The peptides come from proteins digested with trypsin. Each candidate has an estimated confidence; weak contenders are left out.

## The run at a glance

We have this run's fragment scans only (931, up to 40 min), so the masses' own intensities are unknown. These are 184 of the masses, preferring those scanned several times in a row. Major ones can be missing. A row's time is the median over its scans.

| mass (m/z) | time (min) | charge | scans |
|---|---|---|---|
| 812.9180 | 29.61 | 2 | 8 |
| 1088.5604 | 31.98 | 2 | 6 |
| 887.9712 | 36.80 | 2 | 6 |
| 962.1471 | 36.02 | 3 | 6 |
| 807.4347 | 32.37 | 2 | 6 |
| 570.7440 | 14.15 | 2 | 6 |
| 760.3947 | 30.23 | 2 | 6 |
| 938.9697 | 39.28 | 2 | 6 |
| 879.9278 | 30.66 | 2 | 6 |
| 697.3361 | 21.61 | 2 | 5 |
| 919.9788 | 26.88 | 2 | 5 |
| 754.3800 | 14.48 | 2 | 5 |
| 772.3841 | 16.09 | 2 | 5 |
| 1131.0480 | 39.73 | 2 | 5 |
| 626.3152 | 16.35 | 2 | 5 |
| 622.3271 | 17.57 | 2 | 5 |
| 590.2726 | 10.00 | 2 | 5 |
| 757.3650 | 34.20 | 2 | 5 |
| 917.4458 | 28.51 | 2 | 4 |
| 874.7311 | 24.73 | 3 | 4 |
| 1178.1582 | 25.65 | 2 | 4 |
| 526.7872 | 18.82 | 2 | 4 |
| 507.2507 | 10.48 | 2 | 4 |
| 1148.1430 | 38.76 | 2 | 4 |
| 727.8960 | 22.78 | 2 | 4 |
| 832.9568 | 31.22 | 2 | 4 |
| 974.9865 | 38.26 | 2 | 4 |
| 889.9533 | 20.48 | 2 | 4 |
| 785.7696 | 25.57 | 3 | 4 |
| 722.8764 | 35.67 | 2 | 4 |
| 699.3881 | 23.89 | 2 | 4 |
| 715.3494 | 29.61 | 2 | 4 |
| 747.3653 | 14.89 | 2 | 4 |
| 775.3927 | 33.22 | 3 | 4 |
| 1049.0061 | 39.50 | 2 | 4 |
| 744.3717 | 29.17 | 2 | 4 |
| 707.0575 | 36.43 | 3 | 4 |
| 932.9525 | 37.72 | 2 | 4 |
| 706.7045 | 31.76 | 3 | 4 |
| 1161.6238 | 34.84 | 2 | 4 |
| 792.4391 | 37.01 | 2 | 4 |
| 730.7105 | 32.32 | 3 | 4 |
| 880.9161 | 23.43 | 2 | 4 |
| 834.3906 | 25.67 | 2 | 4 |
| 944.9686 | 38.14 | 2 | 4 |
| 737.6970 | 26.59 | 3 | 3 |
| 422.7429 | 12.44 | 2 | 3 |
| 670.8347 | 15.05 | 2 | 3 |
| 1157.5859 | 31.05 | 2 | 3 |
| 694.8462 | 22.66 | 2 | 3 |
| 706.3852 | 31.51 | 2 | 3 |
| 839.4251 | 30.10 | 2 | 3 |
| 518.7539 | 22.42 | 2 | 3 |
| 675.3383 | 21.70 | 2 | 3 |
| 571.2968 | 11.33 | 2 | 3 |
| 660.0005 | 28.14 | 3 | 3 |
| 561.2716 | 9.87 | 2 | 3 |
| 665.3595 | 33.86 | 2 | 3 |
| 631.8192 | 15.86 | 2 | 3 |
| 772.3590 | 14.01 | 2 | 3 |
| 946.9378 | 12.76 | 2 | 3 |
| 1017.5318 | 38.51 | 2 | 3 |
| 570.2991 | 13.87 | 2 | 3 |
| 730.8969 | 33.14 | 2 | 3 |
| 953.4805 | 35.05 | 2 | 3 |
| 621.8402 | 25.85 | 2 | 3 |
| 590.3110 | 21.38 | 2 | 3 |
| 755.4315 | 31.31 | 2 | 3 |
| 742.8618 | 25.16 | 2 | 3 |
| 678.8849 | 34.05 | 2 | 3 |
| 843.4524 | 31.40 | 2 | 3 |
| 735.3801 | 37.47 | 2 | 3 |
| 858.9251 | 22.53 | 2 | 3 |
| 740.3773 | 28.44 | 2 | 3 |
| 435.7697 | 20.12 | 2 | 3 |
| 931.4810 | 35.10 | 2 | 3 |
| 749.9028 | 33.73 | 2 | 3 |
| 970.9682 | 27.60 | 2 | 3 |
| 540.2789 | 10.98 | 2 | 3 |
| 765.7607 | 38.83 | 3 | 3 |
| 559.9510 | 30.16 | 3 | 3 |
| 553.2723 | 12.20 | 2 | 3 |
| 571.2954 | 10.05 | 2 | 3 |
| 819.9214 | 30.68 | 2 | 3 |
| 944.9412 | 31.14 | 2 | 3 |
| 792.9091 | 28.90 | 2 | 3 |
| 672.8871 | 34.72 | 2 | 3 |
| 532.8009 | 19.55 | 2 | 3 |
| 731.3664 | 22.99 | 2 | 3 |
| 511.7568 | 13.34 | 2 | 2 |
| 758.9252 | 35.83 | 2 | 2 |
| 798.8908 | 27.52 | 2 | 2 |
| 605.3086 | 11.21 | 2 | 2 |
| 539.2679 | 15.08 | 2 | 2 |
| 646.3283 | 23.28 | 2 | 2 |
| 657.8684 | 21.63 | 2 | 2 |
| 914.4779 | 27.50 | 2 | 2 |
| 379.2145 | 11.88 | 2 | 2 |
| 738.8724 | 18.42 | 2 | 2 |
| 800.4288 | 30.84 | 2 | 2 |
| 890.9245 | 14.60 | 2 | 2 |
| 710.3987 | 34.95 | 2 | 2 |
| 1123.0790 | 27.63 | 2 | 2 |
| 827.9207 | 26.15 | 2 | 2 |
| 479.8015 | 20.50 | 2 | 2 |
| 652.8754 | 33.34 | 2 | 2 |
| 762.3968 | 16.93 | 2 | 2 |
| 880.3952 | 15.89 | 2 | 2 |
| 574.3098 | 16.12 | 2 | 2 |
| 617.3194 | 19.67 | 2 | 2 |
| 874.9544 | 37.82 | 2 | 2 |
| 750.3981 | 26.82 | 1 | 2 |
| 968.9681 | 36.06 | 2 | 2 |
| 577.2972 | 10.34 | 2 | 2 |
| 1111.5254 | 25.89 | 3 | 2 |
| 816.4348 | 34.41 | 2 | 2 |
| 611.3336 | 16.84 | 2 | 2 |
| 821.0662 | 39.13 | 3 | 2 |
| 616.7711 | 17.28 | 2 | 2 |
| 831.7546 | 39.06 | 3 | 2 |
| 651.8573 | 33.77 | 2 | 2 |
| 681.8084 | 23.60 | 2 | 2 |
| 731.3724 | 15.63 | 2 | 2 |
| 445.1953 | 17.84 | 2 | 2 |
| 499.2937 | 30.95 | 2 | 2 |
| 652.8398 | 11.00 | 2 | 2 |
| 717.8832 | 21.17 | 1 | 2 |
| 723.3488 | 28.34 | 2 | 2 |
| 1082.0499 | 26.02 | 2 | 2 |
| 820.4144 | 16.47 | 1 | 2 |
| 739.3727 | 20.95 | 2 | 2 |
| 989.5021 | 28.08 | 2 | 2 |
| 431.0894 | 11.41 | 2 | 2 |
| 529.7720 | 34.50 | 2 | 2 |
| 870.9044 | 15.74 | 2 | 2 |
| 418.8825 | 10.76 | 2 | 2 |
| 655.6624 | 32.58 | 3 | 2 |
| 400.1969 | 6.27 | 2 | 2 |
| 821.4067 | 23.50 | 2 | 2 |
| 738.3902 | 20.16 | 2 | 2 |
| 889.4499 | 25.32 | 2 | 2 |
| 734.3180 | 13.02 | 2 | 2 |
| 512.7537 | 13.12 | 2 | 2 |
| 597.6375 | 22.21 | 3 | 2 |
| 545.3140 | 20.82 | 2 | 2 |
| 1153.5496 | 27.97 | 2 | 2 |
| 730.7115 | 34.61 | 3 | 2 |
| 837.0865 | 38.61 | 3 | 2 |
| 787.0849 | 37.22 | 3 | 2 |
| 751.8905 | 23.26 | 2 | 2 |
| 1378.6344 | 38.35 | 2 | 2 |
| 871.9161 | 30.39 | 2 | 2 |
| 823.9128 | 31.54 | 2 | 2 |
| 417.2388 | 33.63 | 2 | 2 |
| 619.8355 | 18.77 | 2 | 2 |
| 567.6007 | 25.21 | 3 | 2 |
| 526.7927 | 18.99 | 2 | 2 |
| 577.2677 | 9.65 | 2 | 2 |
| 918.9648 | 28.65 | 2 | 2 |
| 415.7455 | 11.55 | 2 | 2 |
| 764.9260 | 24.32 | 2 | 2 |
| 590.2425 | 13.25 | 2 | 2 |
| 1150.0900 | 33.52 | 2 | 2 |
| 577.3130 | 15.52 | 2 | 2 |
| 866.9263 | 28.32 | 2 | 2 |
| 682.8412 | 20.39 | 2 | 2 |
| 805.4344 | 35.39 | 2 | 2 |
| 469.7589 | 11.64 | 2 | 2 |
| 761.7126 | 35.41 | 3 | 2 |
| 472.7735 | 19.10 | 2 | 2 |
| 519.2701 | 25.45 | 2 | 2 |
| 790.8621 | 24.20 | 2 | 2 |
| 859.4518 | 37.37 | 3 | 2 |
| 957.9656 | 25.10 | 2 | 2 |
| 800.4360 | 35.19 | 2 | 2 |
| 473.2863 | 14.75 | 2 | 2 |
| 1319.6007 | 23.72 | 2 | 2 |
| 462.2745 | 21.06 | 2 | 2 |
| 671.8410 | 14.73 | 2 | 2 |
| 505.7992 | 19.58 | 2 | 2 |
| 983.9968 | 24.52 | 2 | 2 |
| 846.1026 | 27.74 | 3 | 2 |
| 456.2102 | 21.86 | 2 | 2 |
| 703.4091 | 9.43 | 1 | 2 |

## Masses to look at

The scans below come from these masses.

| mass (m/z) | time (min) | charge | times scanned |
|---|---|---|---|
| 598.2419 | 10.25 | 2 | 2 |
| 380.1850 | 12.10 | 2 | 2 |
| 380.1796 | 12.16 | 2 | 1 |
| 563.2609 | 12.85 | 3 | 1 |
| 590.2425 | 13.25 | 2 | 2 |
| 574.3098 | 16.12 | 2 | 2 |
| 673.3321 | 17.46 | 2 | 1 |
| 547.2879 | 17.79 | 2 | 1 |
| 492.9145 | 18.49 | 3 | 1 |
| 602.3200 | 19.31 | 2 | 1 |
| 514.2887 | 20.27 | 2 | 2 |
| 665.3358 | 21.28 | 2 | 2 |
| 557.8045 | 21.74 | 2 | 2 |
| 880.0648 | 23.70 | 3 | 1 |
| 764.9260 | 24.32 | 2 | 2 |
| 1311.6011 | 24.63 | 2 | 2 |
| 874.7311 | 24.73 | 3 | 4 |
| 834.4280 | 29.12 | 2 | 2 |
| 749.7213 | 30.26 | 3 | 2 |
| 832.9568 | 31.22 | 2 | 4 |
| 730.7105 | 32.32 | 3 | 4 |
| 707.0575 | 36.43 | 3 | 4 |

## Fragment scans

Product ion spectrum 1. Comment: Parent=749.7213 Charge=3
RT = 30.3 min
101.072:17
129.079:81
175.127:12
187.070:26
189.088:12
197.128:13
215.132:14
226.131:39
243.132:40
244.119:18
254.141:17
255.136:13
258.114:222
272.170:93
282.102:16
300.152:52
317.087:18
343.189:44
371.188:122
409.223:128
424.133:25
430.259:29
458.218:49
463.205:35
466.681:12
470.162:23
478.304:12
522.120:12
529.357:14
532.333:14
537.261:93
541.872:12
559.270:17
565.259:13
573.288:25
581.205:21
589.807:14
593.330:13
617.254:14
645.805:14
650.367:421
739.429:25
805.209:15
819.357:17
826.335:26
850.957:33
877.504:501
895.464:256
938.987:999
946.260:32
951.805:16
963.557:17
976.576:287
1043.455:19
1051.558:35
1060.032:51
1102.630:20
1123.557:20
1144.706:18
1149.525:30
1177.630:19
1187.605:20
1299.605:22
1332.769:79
Possible sequences:
#1 AGELSNDEVDKIVNIIQHPR, 0.99
Peaks accounted for: 101.07 = a(2); 187.07 = internal GE; 215.13 = internal EL-CO; 243.13 = internal EL; 255.14 = y(2)-NH3; 258.11 = b(3); 272.17 = y(2); 300.15 = internal GEL; 343.19 = a(4); 371.19 = b(4); 409.22 = y(3); 458.22 = b(5); 650.37 = y(5); 877.50 = y(7); 895.46 = y(15)²⁺; 938.99 = y(16)²⁺; 976.58 = y(8); 1051.56 = y(18)-NH3²⁺; 1060.03 = y(18)²⁺; 1332.77 = y(11)

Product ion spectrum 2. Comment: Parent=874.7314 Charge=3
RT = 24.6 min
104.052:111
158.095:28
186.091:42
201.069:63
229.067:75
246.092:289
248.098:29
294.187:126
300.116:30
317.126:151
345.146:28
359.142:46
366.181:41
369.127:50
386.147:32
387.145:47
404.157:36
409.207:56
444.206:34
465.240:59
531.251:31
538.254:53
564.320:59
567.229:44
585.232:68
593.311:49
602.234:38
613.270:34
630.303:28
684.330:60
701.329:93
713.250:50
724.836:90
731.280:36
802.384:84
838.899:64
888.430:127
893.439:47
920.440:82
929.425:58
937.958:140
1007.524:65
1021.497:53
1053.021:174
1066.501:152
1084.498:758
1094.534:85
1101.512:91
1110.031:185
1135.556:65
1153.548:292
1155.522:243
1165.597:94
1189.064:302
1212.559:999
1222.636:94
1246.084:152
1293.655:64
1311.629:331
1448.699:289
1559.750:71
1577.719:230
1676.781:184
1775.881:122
Possible sequences: no reliable match

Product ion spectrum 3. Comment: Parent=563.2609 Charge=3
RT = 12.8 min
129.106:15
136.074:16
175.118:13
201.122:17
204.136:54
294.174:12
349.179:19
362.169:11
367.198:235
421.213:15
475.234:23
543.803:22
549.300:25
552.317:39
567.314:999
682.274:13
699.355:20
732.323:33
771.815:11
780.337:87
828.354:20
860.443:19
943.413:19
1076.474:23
Possible sequences:
#1 KPVEQYDESHYHR, 0.99
Peaks accounted for: 136.07 = imm(Y); 175.12 = y(1); 475.23 = y(3); 682.27 = y(10)²⁺; 699.36 = y(5); 771.82 = y(12)-NH3²⁺; 780.34 = y(12)²⁺; 828.35 = y(6); 860.44 = b(7); 943.41 = y(7); 1076.47 = b(9)

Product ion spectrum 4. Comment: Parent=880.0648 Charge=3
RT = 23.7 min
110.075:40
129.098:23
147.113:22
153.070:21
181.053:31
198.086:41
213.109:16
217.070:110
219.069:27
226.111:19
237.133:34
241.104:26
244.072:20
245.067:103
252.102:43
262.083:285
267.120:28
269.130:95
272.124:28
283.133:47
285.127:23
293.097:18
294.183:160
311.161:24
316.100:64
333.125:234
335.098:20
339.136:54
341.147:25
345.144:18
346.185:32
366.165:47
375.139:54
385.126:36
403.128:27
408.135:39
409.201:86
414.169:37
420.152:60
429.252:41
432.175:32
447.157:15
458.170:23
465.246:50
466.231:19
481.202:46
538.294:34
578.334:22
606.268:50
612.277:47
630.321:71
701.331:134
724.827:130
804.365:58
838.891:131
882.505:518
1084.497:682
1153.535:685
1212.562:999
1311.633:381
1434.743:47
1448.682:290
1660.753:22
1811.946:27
Possible sequences: unknown

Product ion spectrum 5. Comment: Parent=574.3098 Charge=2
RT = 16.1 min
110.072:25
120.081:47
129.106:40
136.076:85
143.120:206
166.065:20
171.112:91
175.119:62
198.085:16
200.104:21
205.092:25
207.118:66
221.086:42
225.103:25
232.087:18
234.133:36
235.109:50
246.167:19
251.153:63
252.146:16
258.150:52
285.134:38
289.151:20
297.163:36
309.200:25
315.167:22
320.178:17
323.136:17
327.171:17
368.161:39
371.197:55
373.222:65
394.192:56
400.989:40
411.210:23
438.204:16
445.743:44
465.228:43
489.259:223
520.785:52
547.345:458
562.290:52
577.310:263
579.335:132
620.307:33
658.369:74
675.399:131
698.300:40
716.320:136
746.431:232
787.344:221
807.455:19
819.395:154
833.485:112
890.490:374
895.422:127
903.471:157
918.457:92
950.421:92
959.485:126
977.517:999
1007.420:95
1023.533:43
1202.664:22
Possible sequences:
#1 GISGSAQPFKR, 0.99
Peaks accounted for: 120.08 = imm(F); 143.12 = a(2); 171.11 = b(2); 175.12 = y(1); 200.10 = internal AQ; 258.15 = b(3); 297.16 = b(4)-H2O; 315.17 = b(4); 373.22 = internal PFK; 445.74 = y(8)²⁺; 489.26 = y(9)²⁺; 547.35 = y(4); 658.37 = y(5)-NH3; 675.40 = y(5); 746.43 = y(6); 833.49 = y(7); 890.49 = y(8); 959.49 = y(9)-H2O; 977.52 = y(9)

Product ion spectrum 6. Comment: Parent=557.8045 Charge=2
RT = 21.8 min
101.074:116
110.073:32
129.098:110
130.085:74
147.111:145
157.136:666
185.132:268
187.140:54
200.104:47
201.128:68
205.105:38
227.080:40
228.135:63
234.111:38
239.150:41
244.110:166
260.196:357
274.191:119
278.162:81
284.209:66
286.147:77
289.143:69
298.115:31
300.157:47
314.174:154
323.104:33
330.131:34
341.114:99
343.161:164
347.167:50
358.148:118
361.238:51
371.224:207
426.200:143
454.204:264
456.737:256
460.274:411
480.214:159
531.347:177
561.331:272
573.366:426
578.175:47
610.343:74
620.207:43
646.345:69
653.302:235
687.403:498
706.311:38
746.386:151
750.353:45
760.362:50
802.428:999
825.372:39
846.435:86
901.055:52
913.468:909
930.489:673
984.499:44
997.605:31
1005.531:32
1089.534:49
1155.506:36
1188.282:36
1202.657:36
Possible sequences:
#1 ALQDNLAEIK, 0.99
Peaks accounted for: 101.07 = imm(Q); 130.09 = y(1)-NH3; 147.11 = y(1); 157.14 = a(2); 185.13 = b(2); 228.14 = internal NL; 260.20 = y(2); 314.17 = internal LAE; 343.16 = internal DNL; 371.22 = y(3)-H2O; 456.74 = y(8)-H2O²⁺; 460.27 = y(4); 573.37 = y(5); 687.40 = y(6); 802.43 = y(7); 913.47 = y(8)-NH3; 930.49 = y(8)

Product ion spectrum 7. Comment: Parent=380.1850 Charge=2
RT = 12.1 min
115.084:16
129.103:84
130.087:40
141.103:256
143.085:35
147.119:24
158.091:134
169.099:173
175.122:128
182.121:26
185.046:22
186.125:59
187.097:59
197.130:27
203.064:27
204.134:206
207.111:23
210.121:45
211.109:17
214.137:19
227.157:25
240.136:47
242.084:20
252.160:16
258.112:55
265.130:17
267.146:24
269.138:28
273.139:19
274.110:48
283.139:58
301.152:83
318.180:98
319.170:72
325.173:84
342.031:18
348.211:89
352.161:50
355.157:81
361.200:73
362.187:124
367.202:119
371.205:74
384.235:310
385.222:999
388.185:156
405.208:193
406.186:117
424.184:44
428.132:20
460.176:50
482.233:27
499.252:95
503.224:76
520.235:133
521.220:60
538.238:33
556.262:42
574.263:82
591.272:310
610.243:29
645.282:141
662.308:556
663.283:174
Possible sequences:
#1 PAADSNGK, 0.99
Peaks accounted for: 115.08 = internal AA-CO; 129.10 = y(1)-H2O; 130.09 = y(1)-NH3; 141.10 = a(2); 143.09 = internal AA; 169.10 = b(2); 186.13 = y(2)-H2O; 203.06 = internal DS; 204.13 = y(2); 240.14 = b(3); 258.11 = internal AAD; 301.15 = y(3)-NH3; 318.18 = y(3); 355.16 = b(4); 388.19 = y(4)-NH3; 405.21 = y(4); 424.18 = b(5)-H2O; 520.24 = y(5); 591.27 = y(6); 645.28 = y(7)-NH3; 662.31 = y(7)

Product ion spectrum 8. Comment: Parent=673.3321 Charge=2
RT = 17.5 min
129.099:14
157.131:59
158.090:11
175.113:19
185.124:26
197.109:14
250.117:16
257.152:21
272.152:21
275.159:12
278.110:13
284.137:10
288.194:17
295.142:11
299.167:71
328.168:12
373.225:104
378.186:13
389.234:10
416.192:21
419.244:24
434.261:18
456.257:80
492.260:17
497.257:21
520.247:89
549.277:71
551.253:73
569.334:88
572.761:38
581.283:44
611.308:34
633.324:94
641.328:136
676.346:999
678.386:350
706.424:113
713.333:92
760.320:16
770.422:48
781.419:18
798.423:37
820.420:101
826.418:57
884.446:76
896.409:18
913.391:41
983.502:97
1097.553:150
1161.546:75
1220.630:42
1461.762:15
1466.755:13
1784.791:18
Possible sequences:
#1 AINYNHLM(ox)PTR, 0.99
Peaks accounted for: 157.13 = a(2); 158.09 = y(1)-NH3; 175.11 = y(1); 185.12 = b(2); 299.17 = b(3); 373.23 = y(3); 456.26 = y(4)-CH4SO; 520.25 = y(4); 549.28 = y(9)-CH4SO²⁺; 569.33 = y(5)-CH4SO; 572.76 = y(9)-NH3²⁺; 581.28 = y(9)²⁺; 633.32 = y(5); 641.33 = parent-CH4SO²⁺; 713.33 = b(6); 770.42 = y(6); 798.42 = a(7); 826.42 = b(7); 884.45 = y(7); 983.50 = y(8)-CH4SO; 1097.55 = y(9)-CH4SO; 1161.55 = y(9)

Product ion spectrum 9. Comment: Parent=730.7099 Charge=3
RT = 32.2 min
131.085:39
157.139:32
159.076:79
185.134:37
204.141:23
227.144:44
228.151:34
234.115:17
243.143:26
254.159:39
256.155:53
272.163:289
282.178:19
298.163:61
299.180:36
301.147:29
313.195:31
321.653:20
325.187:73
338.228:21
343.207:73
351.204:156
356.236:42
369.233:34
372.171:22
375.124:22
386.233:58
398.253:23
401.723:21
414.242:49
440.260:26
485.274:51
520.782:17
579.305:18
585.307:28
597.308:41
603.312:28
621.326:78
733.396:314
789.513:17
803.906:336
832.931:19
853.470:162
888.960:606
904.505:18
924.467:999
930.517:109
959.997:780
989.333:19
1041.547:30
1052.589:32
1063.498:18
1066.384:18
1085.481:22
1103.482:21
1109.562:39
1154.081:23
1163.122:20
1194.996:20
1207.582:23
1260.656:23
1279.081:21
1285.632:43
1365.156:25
Possible sequences: not identified

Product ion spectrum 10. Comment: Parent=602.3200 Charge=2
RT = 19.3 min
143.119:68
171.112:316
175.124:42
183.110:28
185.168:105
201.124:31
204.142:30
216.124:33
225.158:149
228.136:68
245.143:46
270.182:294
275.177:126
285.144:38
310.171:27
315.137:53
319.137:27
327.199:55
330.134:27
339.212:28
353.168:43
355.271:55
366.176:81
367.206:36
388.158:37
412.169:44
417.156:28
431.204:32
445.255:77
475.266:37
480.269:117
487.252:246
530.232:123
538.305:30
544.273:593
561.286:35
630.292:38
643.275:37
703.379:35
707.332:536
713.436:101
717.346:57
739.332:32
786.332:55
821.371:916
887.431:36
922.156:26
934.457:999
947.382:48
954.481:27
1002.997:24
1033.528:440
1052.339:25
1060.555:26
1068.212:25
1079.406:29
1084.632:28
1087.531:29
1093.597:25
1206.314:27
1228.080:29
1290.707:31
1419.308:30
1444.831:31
Possible sequences:
#1 VAVINYGPDAGK, 0.99
Peaks accounted for: 143.12 = a(2); 171.11 = b(2); 228.14 = internal IN; 270.18 = b(3); 275.18 = y(3); 327.20 = internal VIN; 480.27 = b(5)-NH3; 487.25 = y(5); 544.27 = y(6); 707.33 = y(7); 821.37 = y(8); 934.46 = y(9); 1033.53 = y(10); 1087.53 = y(11)-NH3

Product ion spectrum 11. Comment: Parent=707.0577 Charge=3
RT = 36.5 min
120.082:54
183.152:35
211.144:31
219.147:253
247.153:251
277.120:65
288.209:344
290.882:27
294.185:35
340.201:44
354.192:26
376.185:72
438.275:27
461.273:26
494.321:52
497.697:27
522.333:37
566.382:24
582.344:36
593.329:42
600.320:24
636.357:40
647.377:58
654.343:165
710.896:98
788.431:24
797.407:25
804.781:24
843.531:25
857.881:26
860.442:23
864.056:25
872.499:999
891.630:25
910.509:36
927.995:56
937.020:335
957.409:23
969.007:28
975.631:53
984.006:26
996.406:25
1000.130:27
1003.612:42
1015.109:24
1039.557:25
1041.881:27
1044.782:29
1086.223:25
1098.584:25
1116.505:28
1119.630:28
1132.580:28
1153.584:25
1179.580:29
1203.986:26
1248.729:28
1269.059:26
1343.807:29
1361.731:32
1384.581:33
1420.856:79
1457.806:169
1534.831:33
Possible sequences:
#1 VFEPILLLGTDKFSGVDIR, 0.90
Peaks accounted for: 120.08 = imm(F); 183.15 = internal PI-CO; 211.14 = internal PI; 219.15 = a(2); 247.15 = b(2); 277.12 = internal FE; 288.21 = y(2); 376.19 = b(3); 461.27 = y(8)²⁺; 654.34 = y(12)²⁺; 710.90 = y(13)²⁺; 872.50 = y(16)²⁺; 928.00 = y(17)-H2O²⁺; 937.02 = y(17)²⁺

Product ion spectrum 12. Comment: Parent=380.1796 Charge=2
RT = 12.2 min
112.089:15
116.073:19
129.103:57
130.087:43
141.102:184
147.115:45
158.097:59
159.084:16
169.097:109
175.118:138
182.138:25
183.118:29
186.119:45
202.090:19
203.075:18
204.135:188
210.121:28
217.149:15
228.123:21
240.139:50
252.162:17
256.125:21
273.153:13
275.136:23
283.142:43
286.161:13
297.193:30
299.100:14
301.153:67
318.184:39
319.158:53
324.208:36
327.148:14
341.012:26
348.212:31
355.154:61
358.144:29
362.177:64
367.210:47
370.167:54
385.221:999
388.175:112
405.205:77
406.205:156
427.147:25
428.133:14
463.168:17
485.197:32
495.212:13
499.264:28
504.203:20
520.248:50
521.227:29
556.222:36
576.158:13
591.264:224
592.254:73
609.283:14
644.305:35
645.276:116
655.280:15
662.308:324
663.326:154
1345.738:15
Same precursor as scan 7 and at about the same time. Shared peaks include that scan's b(3), b(4), y(2), y(3), y(4), y(5), y(6) and y(7).
Possible sequences:
#1 PAADSNGK, 0.99
Peaks accounted for: 129.10 = y(1)-H2O; 130.09 = y(1)-NH3; 141.10 = a(2); 147.12 = y(1); 169.10 = b(2); 204.14 = y(2); 240.14 = b(3); 301.15 = y(3)-NH3; 318.18 = y(3); 355.15 = b(4); 388.18 = y(4)-NH3; 405.21 = y(4); 520.25 = y(5); 556.22 = b(6); 591.26 = y(6); 644.31 = y(7)-H2O; 645.28 = y(7)-NH3; 662.31 = y(7)

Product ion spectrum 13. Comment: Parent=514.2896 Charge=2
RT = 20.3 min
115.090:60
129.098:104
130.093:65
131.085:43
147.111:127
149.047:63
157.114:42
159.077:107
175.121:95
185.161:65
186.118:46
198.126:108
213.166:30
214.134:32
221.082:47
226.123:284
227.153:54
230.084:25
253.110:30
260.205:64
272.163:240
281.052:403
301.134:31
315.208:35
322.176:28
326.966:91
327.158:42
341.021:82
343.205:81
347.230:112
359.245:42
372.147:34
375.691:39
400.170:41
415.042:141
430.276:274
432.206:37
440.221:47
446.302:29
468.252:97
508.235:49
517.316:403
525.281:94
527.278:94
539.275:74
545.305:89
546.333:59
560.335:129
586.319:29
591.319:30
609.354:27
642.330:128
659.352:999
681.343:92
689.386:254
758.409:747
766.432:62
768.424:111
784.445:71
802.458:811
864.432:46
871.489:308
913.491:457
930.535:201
Possible sequences:
#1 PQIENVTVK, 0.99
Peaks accounted for: 147.11 = y(1); 198.13 = a(2); 226.12 = b(2); 272.16 = y(5)-NH3²⁺; 322.18 = b(3)-NH3; 347.23 = y(3); 446.30 = y(4); 468.25 = b(4); 560.34 = y(5); 681.34 = b(6); 689.39 = y(6); 784.45 = y(7)-H2O; 802.46 = y(7); 864.43 = b(8)-NH3; 913.49 = y(8)-NH3; 930.54 = y(8)

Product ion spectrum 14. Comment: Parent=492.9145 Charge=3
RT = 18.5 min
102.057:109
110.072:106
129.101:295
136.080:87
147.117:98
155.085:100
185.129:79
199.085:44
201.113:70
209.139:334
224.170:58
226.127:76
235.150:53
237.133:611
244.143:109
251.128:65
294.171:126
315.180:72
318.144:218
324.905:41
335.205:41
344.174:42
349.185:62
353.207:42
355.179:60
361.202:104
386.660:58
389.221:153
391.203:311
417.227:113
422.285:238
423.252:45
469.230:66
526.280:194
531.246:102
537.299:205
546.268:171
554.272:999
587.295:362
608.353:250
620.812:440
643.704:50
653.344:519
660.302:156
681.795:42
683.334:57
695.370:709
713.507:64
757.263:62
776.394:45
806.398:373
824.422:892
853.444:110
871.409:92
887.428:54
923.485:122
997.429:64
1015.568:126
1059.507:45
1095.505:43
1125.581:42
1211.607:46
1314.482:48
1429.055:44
Possible sequences: unassigned

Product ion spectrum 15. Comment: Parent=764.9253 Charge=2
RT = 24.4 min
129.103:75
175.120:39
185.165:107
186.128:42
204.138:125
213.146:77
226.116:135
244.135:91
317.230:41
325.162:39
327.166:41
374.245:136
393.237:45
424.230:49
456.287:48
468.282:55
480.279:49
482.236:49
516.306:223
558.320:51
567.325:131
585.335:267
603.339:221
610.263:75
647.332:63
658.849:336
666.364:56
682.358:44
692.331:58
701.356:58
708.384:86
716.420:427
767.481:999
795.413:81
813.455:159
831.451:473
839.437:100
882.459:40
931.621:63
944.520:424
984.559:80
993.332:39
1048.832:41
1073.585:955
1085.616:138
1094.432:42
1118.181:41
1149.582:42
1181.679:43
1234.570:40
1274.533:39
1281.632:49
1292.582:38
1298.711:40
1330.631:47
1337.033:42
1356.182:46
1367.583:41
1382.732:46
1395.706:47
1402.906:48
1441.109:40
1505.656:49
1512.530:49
Possible sequences:
#1 LVDKELDLSAAGLGK, 0.99
Peaks accounted for: 129.10 = y(1)-H2O; 185.17 = a(2); 204.14 = y(2); 317.23 = y(3); 374.25 = y(4); 456.29 = b(4); 516.31 = y(6); 567.33 = b(5)-H2O; 585.34 = b(5); 603.34 = y(7); 658.85 = y(13)²⁺; 708.38 = y(14)²⁺; 716.42 = y(8); 795.41 = b(7)-H2O; 813.46 = b(7); 831.45 = y(9); 944.52 = y(10); 1073.59 = y(11); 1298.71 = y(13)-H2O; 1382.73 = b(14)

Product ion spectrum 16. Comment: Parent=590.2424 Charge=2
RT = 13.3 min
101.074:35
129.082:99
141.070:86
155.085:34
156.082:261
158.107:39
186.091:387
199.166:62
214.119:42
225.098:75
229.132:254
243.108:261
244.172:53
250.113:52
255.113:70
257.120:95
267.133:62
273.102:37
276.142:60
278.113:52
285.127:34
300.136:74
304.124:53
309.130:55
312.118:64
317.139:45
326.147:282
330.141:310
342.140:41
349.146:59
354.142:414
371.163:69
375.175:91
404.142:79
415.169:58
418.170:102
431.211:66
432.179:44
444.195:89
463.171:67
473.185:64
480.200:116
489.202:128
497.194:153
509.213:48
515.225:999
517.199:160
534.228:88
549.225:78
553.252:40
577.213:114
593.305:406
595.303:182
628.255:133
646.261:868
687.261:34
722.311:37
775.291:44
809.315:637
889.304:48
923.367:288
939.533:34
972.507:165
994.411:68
Possible sequences:
#1 AGGANYMGQSSH, 0.99
Peaks accounted for: 101.07 = a(2); 156.08 = y(1); 186.09 = b(3); 225.10 = y(2)-H2O; 229.13 = a(4); 243.11 = y(2); 257.12 = b(4); 278.11 = internal NY; 330.14 = y(3); 349.15 = internal ANY; 354.14 = b(5)-NH3; 371.16 = b(5); 489.20 = y(9)-NH3²⁺; 497.19 = y(5)-H2O; 515.23 = y(5); 517.20 = b(6)-NH3; 534.23 = b(6); 628.26 = y(6)-H2O; 646.26 = y(6); 722.31 = b(8); 809.32 = y(7); 923.37 = y(8); 994.41 = y(9)

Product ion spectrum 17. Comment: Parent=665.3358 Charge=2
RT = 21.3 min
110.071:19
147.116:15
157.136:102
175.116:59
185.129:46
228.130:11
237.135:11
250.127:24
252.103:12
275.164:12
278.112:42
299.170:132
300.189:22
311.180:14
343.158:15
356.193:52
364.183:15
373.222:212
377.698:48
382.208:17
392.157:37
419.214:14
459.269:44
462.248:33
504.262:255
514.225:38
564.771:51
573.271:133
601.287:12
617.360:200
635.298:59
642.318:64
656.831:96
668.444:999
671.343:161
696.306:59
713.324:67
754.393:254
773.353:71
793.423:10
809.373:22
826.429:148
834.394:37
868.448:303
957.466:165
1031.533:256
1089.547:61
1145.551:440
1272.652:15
Compared with scan 8, this peptide measures about 15.99 Da lighter. The peaks in common include scan 8's b(2), b(3), b(6), b(7), y(1) and y(3). Shifted by that mass: that scan's y(4) to 504.26, y(7) to 868.45, y(9) to 1145.55.
Possible sequences:
#1 AINYNHLMPTR, 0.99
Peaks accounted for: 110.07 = imm(H); 157.14 = a(2); 175.12 = y(1); 185.13 = b(2); 278.11 = internal NY; 299.17 = b(3); 356.19 = y(3)-NH3; 373.22 = y(3); 377.70 = y(6)²⁺; 392.16 = internal NYN; 462.25 = b(4); 504.26 = y(4); 564.77 = y(9)-NH3²⁺; 573.27 = y(9)²⁺; 617.36 = y(5); 656.83 = parent-NH3²⁺; 696.31 = b(6)-NH3; 713.32 = b(6); 754.39 = y(6); 809.37 = b(7)-NH3; 826.43 = b(7); 868.45 = y(7); 957.47 = b(8); 1031.53 = y(8); 1145.55 = y(9)

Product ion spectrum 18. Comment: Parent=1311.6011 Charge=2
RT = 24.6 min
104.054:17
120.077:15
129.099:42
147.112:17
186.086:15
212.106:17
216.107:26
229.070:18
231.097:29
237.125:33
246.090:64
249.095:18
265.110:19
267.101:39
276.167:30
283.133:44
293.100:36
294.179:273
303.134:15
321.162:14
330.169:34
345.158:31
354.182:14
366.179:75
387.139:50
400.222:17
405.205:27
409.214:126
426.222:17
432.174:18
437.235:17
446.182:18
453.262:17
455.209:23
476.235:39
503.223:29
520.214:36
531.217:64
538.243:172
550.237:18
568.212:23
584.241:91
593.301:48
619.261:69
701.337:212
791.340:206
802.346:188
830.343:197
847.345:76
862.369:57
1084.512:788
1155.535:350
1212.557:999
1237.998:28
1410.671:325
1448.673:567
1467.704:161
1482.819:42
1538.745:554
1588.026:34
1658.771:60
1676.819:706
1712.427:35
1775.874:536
Possible sequences: none found

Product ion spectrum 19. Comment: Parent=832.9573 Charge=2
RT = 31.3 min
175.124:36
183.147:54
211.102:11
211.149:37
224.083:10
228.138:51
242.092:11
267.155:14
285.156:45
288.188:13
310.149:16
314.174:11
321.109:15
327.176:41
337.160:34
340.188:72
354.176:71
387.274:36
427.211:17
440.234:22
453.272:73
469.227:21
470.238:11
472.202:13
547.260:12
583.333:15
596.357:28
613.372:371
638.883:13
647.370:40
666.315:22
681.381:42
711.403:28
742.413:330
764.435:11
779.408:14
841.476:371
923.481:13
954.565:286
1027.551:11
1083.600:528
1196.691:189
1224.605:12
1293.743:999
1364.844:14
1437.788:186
Possible sequences:
#1 INGSPIELVEPEVLR, 0.99
Peaks accounted for: 175.12 = y(1); 211.10 = b(2)-NH3; 228.14 = b(2); 267.16 = b(3)-H2O; 285.16 = b(3); 340.19 = internal PIE; 354.18 = b(4)-H2O; 387.27 = y(3); 453.27 = internal PIEL; 469.23 = b(5); 470.24 = b(5)+i; 596.36 = y(5)-NH3; 613.37 = y(5); 638.88 = y(11)-NH3²⁺; 647.37 = y(11)²⁺; 681.38 = internal PIELVE; 742.41 = y(6); 841.48 = y(7); 954.57 = y(8); 1083.60 = y(9); 1196.69 = y(10); 1293.74 = y(11); 1437.79 = y(13)

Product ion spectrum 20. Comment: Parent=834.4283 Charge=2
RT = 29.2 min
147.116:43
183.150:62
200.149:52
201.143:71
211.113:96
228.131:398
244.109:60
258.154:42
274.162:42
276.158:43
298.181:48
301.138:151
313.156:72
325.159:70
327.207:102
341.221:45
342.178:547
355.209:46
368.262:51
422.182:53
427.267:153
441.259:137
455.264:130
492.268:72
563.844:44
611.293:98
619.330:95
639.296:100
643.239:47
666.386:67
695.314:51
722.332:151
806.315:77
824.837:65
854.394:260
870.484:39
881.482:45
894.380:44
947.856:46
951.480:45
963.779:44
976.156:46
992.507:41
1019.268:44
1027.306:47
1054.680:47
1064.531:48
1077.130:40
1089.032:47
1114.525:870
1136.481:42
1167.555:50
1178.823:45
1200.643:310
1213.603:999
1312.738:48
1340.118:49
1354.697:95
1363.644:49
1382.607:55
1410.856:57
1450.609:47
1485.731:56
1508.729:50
Possible sequences:
#1 LNNLVLFDQATYEK, 0.99
Peaks accounted for: 147.12 = y(1); 211.11 = b(2)-NH3; 228.13 = b(2); 258.15 = y(2)-H2O; 276.16 = y(2); 325.16 = b(3)-NH3; 327.21 = internal NLV; 342.18 = b(3); 422.18 = y(3)-NH3; 427.27 = a(4); 455.26 = b(4); 611.29 = y(5); 722.33 = y(6)-NH3; 854.39 = y(7); 1114.53 = y(9); 1213.60 = y(10)

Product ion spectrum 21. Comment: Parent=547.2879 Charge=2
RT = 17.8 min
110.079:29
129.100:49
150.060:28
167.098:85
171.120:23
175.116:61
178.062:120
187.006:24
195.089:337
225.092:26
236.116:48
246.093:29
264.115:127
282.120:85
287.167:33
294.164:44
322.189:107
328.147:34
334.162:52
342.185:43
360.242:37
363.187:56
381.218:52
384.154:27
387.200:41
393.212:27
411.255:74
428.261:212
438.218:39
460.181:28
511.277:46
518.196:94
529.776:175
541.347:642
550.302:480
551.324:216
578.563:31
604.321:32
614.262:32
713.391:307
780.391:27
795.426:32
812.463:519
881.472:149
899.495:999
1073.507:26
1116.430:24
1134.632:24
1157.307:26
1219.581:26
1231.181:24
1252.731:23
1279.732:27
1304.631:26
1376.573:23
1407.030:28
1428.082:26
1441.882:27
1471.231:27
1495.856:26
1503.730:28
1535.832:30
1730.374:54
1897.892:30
Possible sequences:
#1 GHSVGDIPGVR, 0.99
Peaks accounted for: 175.12 = y(1); 195.09 = b(2); 264.12 = b(3)-H2O; 282.12 = b(3); 428.26 = y(4); 438.22 = b(5); 541.35 = y(5); 713.39 = y(7); 795.43 = y(8)-NH3; 812.46 = y(8); 881.47 = y(9)-H2O; 899.50 = y(9)

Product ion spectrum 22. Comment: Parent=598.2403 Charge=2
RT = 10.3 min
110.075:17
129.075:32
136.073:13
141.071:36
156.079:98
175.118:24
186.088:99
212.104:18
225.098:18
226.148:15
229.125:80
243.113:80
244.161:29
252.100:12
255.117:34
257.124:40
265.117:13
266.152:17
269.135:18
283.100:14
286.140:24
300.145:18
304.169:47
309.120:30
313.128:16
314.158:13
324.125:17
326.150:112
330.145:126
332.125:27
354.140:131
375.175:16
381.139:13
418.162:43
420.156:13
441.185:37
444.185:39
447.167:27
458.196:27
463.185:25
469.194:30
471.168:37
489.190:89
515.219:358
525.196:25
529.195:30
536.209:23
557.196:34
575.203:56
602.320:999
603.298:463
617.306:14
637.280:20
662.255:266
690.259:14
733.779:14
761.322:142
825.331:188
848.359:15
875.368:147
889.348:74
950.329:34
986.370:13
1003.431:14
Compared with scan 16, the neutral mass is about 16.00 Da heavier. Recurring here: scan 16's b(3), b(4), y(1), y(2), y(3) and y(5). Shifted by that mass: scan 16's y(6) to 662.26.
Possible sequences:
#1 AGGANYM(ox)GQSSH, 0.99
Peaks accounted for: 136.07 = imm(Y); 156.08 = y(1); 186.09 = b(3); 225.10 = y(2)-H2O; 243.11 = y(2); 257.12 = b(4); 330.15 = y(3); 354.14 = b(5)-NH3; 420.16 = internal M(ox)GQS; 441.19 = y(4)-NH3; 458.20 = y(4); 515.22 = y(5); 525.20 = y(10)-H2O²⁺; 662.26 = y(6); 761.32 = y(7)-CH4SO; 825.33 = y(7); 848.36 = b(9)-H2O; 875.37 = y(8)-CH4SO; 1003.43 = y(10)-CH4SO

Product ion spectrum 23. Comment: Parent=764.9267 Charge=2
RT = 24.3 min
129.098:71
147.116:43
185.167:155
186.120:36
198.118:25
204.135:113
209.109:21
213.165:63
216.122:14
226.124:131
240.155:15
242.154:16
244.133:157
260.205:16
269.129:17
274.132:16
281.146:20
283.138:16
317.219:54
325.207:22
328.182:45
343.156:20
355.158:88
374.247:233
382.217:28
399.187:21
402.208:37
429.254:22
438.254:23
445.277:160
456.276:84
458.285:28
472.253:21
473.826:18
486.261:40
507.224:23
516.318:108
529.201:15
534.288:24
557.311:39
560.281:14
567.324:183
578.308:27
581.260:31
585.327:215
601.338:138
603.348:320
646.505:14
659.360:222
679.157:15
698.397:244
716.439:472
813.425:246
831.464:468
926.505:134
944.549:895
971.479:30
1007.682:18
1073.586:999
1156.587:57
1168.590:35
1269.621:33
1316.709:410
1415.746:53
The same precursor as scan 15 and at about the same time. Recurring here: that scan's b(4), b(5), y(2), y(4), y(6), y(7), y(9) and y(11).
Possible sequences:
#1 LVDKELDLSAAGLGK, 0.99
Peaks accounted for: 147.12 = y(1); 185.17 = a(2); 204.14 = y(2); 213.17 = b(2); 242.15 = internal AGL; 244.13 = internal DK; 317.22 = y(3); 328.18 = b(3); 374.25 = y(4); 445.28 = y(5); 456.28 = b(4); 486.26 = internal DKEL; 516.32 = y(6); 534.29 = b(10)-NH3²⁺; 567.32 = b(5)-H2O; 578.31 = b(11)²⁺; 585.33 = b(5); 601.34 = y(12)²⁺; 603.35 = y(7); 698.40 = b(6); 716.44 = y(8); 813.43 = b(7); 831.46 = y(9); 926.51 = b(8); 944.55 = y(10); 1073.59 = y(11); 1316.71 = y(13); 1415.75 = y(14)

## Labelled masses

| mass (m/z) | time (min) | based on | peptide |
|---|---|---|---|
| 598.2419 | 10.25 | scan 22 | AGGANYM(ox)GQSSH |
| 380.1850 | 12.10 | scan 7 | PAADSNGK |
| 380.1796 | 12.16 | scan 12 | PAADSNGK |
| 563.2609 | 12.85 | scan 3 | KPVEQYDESHYHR |
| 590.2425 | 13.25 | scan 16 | AGGANYMGQSSH |
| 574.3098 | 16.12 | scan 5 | GISGSAQPFKR |
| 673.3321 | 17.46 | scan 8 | AINYNHLM(ox)PTR |
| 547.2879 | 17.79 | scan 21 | GHSVGDIPGVR |
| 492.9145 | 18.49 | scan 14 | no label |
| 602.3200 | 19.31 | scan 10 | VAVINYGPDAGK |
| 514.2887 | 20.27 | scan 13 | PQIENVTVK |
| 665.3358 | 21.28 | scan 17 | AINYNHLMPTR |
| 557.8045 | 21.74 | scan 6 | ALQDNLAEIK |
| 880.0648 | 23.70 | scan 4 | no label |
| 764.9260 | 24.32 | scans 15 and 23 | LVDKELDLSAAGLGK |
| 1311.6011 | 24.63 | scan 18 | no label |
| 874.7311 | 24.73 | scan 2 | no label |
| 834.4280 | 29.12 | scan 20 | LNNLVLFDQATYEK |
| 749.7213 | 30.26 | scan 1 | AGELSNDEVDKIVNIIQHPR |
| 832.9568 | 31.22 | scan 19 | INGSPIELVEPEVLR |
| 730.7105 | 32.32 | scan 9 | no label |
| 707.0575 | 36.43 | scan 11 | VFEPILLLGTDKFSGVDIR |